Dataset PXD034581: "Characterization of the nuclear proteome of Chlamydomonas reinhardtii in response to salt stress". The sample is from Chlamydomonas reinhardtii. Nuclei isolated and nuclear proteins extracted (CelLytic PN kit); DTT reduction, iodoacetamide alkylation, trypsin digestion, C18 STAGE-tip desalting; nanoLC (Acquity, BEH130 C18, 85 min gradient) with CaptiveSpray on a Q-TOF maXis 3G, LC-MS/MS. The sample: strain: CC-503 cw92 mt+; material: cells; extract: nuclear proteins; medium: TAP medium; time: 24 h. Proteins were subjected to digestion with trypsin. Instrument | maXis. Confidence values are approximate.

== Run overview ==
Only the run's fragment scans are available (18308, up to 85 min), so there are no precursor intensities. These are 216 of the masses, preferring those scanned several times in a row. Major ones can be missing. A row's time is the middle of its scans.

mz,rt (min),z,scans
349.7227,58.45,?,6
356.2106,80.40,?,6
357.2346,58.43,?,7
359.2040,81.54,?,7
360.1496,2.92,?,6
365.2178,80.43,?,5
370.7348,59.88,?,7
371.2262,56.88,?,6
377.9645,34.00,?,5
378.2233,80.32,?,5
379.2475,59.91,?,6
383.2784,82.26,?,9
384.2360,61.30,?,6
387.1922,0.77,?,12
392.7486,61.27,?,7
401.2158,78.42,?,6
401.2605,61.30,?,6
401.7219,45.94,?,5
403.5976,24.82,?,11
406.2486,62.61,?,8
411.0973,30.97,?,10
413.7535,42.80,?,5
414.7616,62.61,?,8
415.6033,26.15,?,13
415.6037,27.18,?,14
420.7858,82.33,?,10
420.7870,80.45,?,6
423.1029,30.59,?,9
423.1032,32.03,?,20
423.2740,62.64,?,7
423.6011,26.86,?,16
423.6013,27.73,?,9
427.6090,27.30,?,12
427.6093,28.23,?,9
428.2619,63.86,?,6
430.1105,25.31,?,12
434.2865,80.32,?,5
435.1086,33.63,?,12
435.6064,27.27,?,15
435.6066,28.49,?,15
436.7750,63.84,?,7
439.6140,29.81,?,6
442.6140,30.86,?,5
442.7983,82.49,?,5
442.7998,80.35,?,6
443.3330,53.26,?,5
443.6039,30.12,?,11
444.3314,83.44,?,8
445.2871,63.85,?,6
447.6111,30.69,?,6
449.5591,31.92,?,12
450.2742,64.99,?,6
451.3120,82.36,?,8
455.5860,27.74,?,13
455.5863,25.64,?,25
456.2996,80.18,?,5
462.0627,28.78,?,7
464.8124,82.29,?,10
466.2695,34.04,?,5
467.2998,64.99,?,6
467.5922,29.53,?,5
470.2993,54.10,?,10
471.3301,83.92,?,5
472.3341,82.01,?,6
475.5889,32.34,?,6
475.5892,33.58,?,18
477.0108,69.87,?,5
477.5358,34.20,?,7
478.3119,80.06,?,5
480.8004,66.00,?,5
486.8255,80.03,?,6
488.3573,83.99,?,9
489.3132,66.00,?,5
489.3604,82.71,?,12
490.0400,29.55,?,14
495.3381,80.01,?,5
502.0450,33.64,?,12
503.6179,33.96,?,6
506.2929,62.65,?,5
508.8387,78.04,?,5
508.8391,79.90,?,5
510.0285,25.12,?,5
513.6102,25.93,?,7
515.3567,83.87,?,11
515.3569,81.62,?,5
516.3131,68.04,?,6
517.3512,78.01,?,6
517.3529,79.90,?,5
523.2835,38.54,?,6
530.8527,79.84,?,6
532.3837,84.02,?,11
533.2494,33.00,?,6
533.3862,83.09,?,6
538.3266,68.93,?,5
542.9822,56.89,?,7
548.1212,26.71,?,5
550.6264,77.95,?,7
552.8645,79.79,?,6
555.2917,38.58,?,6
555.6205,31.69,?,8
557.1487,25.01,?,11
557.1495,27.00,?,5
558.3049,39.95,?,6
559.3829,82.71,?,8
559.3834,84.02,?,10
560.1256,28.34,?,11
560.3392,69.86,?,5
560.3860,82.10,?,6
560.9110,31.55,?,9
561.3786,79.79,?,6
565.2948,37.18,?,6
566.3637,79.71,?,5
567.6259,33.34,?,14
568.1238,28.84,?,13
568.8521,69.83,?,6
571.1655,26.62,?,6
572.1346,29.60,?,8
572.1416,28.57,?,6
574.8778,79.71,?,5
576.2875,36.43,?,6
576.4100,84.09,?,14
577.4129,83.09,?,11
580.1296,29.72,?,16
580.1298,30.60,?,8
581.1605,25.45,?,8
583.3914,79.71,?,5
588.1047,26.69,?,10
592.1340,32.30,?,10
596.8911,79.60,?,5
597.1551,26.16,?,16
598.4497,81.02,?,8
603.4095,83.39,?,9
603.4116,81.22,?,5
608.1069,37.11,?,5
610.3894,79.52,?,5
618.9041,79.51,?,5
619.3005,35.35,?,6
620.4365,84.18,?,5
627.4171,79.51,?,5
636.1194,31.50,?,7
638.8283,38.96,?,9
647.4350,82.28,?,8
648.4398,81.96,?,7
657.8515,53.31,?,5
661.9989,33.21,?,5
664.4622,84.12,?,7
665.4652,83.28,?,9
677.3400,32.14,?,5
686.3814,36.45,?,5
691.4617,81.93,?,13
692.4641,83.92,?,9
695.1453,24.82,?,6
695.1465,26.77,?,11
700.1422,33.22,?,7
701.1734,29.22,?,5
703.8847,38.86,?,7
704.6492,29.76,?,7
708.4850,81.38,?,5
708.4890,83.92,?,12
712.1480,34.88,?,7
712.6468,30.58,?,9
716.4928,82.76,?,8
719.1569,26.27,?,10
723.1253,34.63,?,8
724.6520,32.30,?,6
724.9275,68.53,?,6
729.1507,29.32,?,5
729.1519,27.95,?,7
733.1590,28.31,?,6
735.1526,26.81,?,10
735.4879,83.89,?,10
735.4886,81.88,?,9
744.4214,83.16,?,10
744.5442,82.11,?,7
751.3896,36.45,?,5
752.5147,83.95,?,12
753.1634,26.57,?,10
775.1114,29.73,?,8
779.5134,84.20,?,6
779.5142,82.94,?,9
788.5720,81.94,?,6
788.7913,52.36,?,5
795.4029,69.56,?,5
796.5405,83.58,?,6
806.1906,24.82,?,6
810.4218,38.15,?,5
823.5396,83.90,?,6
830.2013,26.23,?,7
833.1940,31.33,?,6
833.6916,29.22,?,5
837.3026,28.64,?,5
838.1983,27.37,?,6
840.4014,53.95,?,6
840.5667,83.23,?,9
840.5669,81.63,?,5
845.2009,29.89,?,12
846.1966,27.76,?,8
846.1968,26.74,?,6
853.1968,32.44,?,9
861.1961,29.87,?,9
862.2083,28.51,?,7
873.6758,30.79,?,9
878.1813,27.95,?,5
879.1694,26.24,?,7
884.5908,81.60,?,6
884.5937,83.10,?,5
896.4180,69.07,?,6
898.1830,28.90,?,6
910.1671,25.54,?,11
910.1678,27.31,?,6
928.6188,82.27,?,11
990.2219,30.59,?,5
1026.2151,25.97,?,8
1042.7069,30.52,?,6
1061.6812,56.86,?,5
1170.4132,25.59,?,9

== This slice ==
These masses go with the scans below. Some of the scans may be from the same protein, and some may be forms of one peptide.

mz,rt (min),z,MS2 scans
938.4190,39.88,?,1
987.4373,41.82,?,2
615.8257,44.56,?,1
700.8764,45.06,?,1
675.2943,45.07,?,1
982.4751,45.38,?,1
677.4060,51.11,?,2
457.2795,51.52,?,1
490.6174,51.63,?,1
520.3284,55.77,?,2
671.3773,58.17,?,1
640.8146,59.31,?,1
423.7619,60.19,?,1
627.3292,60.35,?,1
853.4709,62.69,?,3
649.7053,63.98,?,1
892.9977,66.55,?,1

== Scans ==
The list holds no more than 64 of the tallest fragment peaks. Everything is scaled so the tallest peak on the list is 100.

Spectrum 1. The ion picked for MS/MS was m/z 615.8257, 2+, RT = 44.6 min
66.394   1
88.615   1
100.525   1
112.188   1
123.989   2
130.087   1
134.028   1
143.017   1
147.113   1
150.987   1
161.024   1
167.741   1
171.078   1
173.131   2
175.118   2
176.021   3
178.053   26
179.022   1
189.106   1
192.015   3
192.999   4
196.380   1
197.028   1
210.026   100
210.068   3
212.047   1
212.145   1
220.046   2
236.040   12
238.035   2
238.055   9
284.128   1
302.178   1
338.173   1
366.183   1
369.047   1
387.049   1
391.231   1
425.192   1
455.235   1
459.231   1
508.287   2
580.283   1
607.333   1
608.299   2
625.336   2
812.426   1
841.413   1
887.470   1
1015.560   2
Leading candidate: NTPERLELMK
Estimated confidence: probable
Matched peaks: 130.087: y1-NH3; 147.113: y1; 391.231: y3; 508.287: y8²⁺; 580.283: b5-H2O; 1015.560: y8

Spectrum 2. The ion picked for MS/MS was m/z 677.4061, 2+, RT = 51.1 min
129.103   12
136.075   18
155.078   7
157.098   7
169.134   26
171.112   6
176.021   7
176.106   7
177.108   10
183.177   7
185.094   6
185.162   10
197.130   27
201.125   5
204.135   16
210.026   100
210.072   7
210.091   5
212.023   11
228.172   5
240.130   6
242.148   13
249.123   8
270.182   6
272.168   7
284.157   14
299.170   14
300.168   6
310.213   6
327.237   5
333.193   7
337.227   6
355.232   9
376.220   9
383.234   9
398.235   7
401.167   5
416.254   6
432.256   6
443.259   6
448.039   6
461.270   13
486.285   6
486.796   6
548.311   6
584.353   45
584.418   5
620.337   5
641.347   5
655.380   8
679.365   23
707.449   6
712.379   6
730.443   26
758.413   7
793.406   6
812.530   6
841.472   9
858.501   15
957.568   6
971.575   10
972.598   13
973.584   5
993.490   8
Leading candidate: VSPVLQGLVKEGK
Estimated confidence: secure
Matched peaks: 129.103: y1-H2O; 204.135: y2; 270.182: internal GLV; 284.157: b3; 299.170: internal LQG; 310.213: internal PVL; 355.232: a4; 383.234: b4; 398.235: internal VLQG; 443.259: y4-H2O; 461.270: y4; 584.353: y11²⁺; 730.443: y7; 841.472: y8-NH3; 858.501: y8; 971.575: y9

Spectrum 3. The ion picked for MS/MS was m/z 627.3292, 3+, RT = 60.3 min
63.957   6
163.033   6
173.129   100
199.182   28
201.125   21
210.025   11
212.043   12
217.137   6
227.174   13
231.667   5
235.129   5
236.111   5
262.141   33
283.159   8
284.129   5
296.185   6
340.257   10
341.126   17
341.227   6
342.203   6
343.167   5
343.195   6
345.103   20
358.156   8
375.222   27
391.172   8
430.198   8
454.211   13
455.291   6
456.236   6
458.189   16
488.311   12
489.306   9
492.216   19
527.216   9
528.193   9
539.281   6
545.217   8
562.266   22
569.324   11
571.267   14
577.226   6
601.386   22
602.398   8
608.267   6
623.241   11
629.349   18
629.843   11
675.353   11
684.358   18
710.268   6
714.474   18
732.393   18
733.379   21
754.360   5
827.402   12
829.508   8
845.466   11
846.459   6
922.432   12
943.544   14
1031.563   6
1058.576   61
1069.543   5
Leading candidate: LLPGSHEDSVLGLSWNR
Estimated confidence: favoured
Matched peaks: 199.182: a2; 227.174: b2; 562.266: y4; 675.353: y5; 732.393: y6; 827.402: y15²⁺; 845.466: y7; 1031.563: y9

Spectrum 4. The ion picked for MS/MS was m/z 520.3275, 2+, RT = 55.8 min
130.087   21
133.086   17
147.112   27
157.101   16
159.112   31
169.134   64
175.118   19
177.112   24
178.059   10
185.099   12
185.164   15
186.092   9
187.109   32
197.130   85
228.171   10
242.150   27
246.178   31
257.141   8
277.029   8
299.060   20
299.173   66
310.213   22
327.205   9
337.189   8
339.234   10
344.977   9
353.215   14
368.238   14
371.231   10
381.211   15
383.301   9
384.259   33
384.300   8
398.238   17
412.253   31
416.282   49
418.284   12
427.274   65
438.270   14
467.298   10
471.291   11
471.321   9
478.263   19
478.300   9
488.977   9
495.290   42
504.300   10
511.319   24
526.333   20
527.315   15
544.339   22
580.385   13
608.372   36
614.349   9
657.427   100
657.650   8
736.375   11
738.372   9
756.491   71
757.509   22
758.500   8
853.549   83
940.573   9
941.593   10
Relative to scan 2, this peptide measures about 314.16 Da lighter. Moved by the same mass, divided by the ion's charge: that scan's y4 to 147.112 (y1 here), y7 to 416.282 (y4 here), y8 to 544.339 (y5 here), y9 to 657.427 (y6 here), y11²⁺ to 427.274 (y8²⁺ here).
Leading candidate: VSPVLQGLVK
Estimated confidence: secure
Matched peaks: 130.087: y1-NH3; 147.112: y1; 159.112: a2; 187.109: b2; 228.171: y2-H2O; 246.178: y2; 398.238: internal VLQG; 412.253: internal LQGL; 416.282: y4; 427.274: y8²⁺; 438.270: internal PVLQ; 478.300: b5-H2O; 495.290: internal PVLQG; 511.319: precursor-H2O²⁺; 527.315: y5-NH3; 544.339: y5; 608.372: internal PVLQGL; 657.427: y6; 756.491: y7; 853.549: y8; 940.573: y9

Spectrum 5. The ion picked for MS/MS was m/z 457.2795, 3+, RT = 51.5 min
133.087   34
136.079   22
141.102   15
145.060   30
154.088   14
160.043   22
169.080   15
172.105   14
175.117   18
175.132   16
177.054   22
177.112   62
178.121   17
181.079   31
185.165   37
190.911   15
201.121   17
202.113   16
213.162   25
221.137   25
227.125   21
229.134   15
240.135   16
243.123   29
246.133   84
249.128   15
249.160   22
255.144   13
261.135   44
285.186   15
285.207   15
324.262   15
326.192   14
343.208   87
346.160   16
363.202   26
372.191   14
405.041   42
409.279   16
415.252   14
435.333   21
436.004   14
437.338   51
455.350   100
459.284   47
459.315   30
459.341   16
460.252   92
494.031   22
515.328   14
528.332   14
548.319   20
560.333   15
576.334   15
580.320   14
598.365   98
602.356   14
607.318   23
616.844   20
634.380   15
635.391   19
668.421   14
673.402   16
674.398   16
Leading candidate: IVFKNAVAALPAR
Estimated confidence: outside chance
Matched peaks: 172.105: y3²⁺; 175.117: y1; 185.165: a2; 213.162: b2; 343.208: y3; 598.365: y6; 602.356: b5; 673.402: b6

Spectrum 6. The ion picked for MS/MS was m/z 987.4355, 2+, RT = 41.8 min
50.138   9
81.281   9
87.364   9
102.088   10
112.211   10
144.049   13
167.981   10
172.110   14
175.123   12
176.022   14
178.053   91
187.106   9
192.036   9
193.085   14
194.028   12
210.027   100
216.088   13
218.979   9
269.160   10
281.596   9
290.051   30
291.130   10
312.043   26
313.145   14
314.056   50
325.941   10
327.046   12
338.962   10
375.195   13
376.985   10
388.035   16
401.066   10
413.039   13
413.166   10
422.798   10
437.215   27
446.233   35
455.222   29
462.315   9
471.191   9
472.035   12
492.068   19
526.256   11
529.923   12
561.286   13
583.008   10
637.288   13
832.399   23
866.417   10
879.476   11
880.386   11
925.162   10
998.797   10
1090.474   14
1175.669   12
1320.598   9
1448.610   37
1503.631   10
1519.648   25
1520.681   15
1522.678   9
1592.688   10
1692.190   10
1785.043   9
Leading candidate: TGGPAAAEQTEEAEADAAER
Estimated confidence: probable
Matched peaks: 313.145: b4; 375.195: y3; 437.215: b6-H2O; 446.233: y4; 455.222: b6; 526.256: b7; 637.288: b8-H2O; 866.417: b10-H2O; 1090.474: y10; 1448.610: y13; 1519.648: y14

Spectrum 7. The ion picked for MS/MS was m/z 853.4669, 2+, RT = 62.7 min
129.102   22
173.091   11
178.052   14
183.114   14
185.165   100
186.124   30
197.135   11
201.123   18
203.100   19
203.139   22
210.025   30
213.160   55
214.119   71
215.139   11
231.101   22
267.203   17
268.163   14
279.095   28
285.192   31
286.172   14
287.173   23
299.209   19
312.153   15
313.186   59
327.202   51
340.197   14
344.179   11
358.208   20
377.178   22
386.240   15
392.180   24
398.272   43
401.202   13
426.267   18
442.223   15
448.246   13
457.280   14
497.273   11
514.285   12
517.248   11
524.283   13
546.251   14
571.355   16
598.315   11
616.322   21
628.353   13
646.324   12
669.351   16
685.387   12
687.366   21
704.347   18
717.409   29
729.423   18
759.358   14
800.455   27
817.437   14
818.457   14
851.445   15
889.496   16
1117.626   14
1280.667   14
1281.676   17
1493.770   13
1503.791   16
Leading candidate: IVGGVYDLATGKVTEIA
Estimated confidence: secure
Matched peaks: 185.165: a2; 203.139: y2; 213.160: b2; 214.119: internal VGG; 268.163: internal LAT-H2O; 285.192: internal GKV; 286.172: internal LAT; 299.209: a4; 313.186: internal VGGV; 327.202: b4; 344.179: internal TEI; 358.208: internal ATGK; 377.178: internal GGVY; 386.240: internal TGKV; 392.180: internal YDL; 398.272: a5; 401.202: internal DLAT; 426.267: b5; 514.285: y5-H2O; 628.353: b13-H2O²⁺; 704.347: b7; 717.409: y7; 800.455: y8-H2O; 817.437: b8; 818.457: y8; 889.496: y9; 1117.626: y11; 1280.667: y12; 1281.676: y12+i; 1493.770: y15; 1503.791: b15

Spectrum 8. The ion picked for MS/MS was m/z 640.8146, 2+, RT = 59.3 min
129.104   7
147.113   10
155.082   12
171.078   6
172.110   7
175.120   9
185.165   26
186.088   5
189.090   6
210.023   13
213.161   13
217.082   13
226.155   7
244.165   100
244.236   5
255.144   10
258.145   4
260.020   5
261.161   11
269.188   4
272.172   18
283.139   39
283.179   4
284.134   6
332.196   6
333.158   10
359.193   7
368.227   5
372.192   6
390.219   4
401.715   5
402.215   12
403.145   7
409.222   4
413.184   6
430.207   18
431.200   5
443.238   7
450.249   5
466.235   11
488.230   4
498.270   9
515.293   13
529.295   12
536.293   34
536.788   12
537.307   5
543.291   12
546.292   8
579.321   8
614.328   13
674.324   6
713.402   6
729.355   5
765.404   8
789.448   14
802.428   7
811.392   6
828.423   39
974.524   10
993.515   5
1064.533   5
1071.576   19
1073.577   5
Leading candidate: SEADLWIGYAR
Estimated confidence: probable
Matched peaks: 175.120: y1; 189.090: a2; 217.082: b2; 403.145: b4; 409.222: y3; 466.235: y4; 579.321: y5; 765.404: y6; 993.515: y8; 1064.533: y9

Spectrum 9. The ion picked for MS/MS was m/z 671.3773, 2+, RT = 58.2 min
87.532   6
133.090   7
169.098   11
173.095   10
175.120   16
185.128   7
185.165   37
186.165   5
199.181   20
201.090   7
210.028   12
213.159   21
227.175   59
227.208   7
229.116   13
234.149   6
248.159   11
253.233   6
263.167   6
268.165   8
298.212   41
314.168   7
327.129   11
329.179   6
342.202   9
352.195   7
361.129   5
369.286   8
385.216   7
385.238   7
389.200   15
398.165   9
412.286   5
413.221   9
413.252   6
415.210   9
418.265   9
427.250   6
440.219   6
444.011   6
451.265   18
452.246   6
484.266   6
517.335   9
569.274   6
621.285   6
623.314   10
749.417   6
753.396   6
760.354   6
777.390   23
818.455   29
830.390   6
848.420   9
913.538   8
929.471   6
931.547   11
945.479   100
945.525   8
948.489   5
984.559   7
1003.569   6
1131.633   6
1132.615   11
Leading candidate: LLAVPAPGGDLYR
Estimated confidence: secure
Matched peaks: 169.098: internal PA; 175.120: y1; 185.128: internal LA; 199.181: a2; 227.175: b2; 229.116: internal DL; 268.165: internal AVP; 298.212: b3; 327.129: internal PGGD; 389.200: y7²⁺; 451.265: y3; 623.314: y5; 760.354: y7-NH3; 777.390: y7; 848.420: y8; 945.479: y9

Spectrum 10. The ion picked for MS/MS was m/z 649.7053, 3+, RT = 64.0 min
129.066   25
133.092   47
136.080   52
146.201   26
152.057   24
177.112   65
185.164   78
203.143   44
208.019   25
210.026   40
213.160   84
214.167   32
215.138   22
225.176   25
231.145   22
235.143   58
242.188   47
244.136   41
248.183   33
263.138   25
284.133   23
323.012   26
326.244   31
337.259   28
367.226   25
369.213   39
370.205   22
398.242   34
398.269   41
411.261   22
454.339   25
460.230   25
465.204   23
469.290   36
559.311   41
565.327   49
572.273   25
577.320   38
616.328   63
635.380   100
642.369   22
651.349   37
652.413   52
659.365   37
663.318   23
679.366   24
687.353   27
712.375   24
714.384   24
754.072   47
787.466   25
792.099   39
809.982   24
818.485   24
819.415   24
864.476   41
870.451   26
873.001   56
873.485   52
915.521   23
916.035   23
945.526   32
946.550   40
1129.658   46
Leading candidate: LKIVGGVYDLATGKVTEIA
Estimated confidence: uncertain
Matched peaks: 203.143: y2; 242.188: b2; 337.259: b3-H2O; 454.339: b4; 559.311: y11²⁺; 565.327: b11²⁺; 864.476: b17-NH3²⁺; 873.001: b17²⁺; 945.526: b9; 1129.658: b11

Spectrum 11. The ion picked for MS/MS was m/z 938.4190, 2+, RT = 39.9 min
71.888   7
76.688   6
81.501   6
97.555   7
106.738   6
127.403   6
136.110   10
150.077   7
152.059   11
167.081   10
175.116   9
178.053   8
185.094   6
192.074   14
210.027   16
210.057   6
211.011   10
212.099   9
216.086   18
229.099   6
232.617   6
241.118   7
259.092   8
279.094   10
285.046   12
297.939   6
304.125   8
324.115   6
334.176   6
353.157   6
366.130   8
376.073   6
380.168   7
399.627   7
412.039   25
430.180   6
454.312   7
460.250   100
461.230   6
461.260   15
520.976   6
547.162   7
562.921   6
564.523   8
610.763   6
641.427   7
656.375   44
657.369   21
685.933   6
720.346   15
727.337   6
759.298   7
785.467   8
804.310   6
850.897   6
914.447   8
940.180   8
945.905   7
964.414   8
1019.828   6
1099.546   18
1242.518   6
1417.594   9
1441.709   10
Leading candidate: ASYDPNEGQEEPVPSTR
Estimated confidence: probable
Matched peaks: 175.116: y1; 304.125: b3-H2O; 366.130: internal SYD; 460.250: y4; 656.375: y6; 720.346: y13²⁺; 759.298: b7-H2O; 914.447: y8; 1099.546: y10

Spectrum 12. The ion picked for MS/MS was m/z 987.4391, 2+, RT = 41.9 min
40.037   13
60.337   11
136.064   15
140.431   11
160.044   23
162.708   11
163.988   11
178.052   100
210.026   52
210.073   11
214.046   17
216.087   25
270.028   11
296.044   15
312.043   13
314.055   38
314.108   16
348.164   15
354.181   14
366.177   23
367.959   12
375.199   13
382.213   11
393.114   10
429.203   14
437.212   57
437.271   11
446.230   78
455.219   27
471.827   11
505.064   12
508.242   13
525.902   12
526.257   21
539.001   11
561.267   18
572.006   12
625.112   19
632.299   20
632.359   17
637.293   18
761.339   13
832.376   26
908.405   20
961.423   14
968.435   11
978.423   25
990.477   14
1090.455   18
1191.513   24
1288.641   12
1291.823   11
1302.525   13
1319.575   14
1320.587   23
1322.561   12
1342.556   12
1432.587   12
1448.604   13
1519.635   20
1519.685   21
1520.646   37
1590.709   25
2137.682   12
The same precursor as scan 6 and at about the same time. Recurring here: scan 6's b6, b7, y3, y4, y10, y13 and y14.
Leading candidate: TGGPAAAEQTEEAEADAAER
Estimated confidence: secure
Matched peaks: 366.177: b5-H2O; 375.199: y3; 429.203: y4-NH3; 437.212: b6-H2O; 446.230: y4; 455.219: b6; 508.242: b7-H2O; 526.257: b7; 561.267: y5; 632.299: y6; 637.293: b8-H2O; 761.339: y7; 832.376: y8; 908.405: y18²⁺; 961.423: y9; 978.423: precursor-H2O²⁺; 1090.455: y10; 1191.513: y11; 1302.525: y12-NH3; 1319.575: y12; 1320.587: y12+i; 1342.556: b14; 1448.604: y13; 1519.635: y14; 1520.646: y14+i; 1590.709: y15

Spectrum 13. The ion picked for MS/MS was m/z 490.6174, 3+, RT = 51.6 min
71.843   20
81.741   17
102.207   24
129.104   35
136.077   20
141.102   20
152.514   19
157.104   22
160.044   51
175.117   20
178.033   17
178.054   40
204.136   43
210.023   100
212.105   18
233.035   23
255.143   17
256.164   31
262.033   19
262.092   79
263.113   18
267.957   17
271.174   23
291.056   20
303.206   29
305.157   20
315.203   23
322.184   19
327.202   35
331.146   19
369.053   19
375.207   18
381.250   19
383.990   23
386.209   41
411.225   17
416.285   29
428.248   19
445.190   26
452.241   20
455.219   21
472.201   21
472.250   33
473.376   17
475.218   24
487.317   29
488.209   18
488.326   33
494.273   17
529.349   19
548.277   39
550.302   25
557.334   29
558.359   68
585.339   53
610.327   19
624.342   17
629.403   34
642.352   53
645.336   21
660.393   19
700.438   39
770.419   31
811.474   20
Leading candidate: KAASGGLGQAAAALVGK
Estimated confidence: secure
Matched peaks: 129.104: y1-H2O; 204.136: y2; 256.164: internal AAL; 271.174: b3; 303.206: y3; 315.203: y7²⁺; 327.202: internal AAAL; 416.285: y4; 455.219: b6-NH3; 472.250: b6; 487.317: y5; 558.359: y6; 585.339: b7; 624.342: b8-H2O; 629.403: y7; 642.352: b8; 700.438: y8; 770.419: b9; 811.474: y9-NH3

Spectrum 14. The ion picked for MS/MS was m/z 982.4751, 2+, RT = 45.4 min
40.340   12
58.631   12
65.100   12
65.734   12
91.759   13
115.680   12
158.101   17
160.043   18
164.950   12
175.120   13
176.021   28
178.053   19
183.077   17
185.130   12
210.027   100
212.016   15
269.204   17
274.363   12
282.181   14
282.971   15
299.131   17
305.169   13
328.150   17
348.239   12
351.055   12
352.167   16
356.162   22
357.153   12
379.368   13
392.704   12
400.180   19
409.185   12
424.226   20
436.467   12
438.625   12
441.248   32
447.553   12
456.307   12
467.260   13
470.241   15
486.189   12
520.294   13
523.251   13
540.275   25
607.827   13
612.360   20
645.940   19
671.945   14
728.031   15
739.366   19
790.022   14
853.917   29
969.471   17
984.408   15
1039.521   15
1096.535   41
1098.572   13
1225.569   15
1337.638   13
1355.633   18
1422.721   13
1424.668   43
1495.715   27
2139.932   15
Leading candidate: GSNPLAAQEGAGATTSYAAAR
Estimated confidence: probable
Matched peaks: 175.120: y1; 282.181: internal PLA; 356.162: b4; 400.180: internal AAQE; 523.251: b6-NH3; 540.275: b6; 739.366: b8; 1039.521: y11; 1096.535: y12; 1225.569: b14; 1424.668: y15; 1495.715: y16

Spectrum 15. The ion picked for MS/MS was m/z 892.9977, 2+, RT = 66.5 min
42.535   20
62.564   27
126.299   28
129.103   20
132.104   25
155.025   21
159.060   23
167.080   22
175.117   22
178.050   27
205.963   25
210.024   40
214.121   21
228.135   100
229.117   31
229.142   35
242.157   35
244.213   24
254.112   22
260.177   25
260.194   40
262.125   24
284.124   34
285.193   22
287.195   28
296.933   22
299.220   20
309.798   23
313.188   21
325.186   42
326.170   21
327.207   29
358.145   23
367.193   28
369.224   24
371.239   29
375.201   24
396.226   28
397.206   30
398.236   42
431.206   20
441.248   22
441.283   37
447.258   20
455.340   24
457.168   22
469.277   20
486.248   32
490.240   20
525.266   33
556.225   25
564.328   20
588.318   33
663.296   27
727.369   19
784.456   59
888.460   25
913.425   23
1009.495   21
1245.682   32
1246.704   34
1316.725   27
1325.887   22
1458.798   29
Leading candidate: VQVAAASLNFPDALQIK
Estimated confidence: probable
Matched peaks: 129.103: y1-H2O; 214.121: internal AAA; 228.135: b2; 260.194: y2; 284.124: internal PDA; 313.188: internal ALQ; 327.207: b3; 375.201: internal LNF; 397.206: internal PDAL; 398.236: b4; 441.283: a5; 469.277: b5; 525.266: internal PDALQ; 784.456: y7; 1245.682: y11; 1316.725: y12; 1458.798: y14

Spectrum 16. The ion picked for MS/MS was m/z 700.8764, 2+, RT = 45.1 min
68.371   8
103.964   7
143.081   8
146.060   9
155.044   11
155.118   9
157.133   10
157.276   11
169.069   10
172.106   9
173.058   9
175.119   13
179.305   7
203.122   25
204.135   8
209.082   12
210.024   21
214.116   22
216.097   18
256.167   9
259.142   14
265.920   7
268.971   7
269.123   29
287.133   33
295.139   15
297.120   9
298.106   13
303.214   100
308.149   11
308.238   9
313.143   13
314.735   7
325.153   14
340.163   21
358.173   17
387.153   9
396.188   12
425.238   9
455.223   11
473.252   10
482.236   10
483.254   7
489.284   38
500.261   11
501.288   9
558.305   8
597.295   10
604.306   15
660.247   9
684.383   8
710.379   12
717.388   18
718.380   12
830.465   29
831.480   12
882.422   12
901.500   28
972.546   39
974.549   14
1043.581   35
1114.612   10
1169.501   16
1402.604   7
Leading candidate: ASQAAAALLDADKR
Estimated confidence: secure
Matched peaks: 143.081: internal AA; 175.119: y1; 216.097: internal SQ; 256.167: internal AAL; 259.142: a3; 269.123: b3-H2O; 287.133: b3; 303.214: y2; 340.163: b4-H2O; 358.173: b4; 482.236: b6-H2O; 489.284: y4; 604.306: y5; 717.388: y6; 830.465: y7; 901.500: y8; 972.546: y9; 1043.581: y10; 1114.612: y11

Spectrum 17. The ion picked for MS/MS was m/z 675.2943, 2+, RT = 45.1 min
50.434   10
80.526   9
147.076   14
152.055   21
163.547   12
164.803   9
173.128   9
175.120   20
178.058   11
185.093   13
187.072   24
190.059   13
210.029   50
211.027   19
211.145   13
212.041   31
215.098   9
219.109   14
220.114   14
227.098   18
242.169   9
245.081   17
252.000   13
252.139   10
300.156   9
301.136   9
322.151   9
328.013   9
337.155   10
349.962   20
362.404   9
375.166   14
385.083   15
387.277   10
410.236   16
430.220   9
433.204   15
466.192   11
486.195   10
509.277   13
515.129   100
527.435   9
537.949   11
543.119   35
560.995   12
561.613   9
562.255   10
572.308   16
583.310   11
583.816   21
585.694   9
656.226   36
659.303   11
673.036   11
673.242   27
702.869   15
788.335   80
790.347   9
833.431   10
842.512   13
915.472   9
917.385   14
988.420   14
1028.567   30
Leading candidate: DVFAEPEEEER
Estimated confidence: secure
Matched peaks: 175.120: y1; 215.098: b2; 433.204: b4; 486.195: y8-NH3²⁺; 562.255: b5; 659.303: b6; 788.335: b7; 917.385: b8; 988.420: y8

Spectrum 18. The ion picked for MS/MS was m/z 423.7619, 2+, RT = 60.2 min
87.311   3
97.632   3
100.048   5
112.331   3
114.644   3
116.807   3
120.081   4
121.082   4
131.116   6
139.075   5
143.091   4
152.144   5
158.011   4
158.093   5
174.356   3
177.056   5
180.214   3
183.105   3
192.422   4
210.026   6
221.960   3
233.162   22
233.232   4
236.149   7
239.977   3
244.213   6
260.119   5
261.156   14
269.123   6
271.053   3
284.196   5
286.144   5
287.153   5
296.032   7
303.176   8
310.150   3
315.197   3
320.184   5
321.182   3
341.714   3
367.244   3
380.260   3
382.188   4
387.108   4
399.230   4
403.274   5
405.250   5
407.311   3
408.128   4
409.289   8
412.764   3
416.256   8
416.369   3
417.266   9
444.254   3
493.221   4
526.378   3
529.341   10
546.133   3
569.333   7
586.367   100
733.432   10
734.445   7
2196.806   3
Leading candidate: LFGLLQR
Estimated confidence: probable
Matched peaks: 120.081: imm F; 158.093: y1-NH3; 233.162: a2; 261.156: b2; 284.196: internal GLL; 286.144: y2-NH3; 303.176: y2; 399.230: y3-NH3; 416.256: y3; 529.341: y4; 569.333: y5-NH3; 586.367: y5; 733.432: y6

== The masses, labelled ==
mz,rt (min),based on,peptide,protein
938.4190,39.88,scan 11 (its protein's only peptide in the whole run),ASYDPNEGQEEPVPSTR,Tubby C-terminal domain-containing protein (A8J5Y5) (rests on one peptide)
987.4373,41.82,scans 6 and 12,TGGPAAAEQTEEAEADAAER,Uncharacterized protein (A0A2K3DAK5)
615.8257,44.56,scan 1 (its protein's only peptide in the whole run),NTPERLELMK,Uncharacterized protein (A8I1D3) (rests on one peptide)
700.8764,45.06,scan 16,ASQAAAALLDADKR,NAD(P)-binding domain-containing protein (A0A2K3DN68)
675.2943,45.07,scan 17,DVFAEPEEEER,ATP-dependent RNA helicase (A0A2K3DW12)
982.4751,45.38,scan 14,GSNPLAAQEGAGATTSYAAAR,ATP-dependent RNA helicase (A0A2K3DW12)
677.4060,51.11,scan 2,VSPVLQGLVKEGK,beta-CA2
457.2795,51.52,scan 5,IVFKNAVAALPAR (only a guess),"Uncharacterized protein (A0A2K3DAK5), if the peptide is right"
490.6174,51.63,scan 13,KAASGGLGQAAAALVGK,Uncharacterized protein (A0A2K3DAK5)
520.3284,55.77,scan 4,VSPVLQGLVK,beta-CA2
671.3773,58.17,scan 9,LLAVPAPGGDLYR,Uncharacterized protein (A0A2K3DAK5)
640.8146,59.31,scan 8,SEADLWIGYAR,Uncharacterized protein (A0A2K3DAK5)
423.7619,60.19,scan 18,LFGLLQR,Uncharacterized protein (A0A2K3DAK5)
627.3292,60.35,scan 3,LLPGSHEDSVLGLSWNR (uncertain),"Uncharacterized protein (A0A2K3E700), if the peptide is right"
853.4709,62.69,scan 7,IVGGVYDLATGKVTEIA,beta-CA2
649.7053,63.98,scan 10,LKIVGGVYDLATGKVTEIA (only a guess),"beta-CA2, if the peptide is right"
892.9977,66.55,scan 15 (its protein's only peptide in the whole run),VQVAAASLNFPDALQIK,Enoyl reductase (ER) domain-containing protein (A0A2K3CVJ6) (rests on one peptide)

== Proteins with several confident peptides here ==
- Scans 2, 4 and 7: 3 peptides of Carbonic anhydrase (beta-CA2, Q39590). These scans cover residues 236-248 and 251-267 of its 267 residues. Scan 10 may belong here too.
- Scans 6, 8, 9, 12, 13 and 18: 5 peptides of Uncharacterized protein (CHLRE_10g442000v5, A0A2K3DAK5). These scans cover residues 303-322, 403-409, 525-541, 558-570 and 624-634 of its 671 residues. Scan 5 may belong here too.
- Scans 14 and 17: 2 peptides of ATP-dependent RNA helicase (CHLRE_03g156150v5, A0A2K3DW12). These scans cover residues 50-70 and 643-653 of its 910 residues.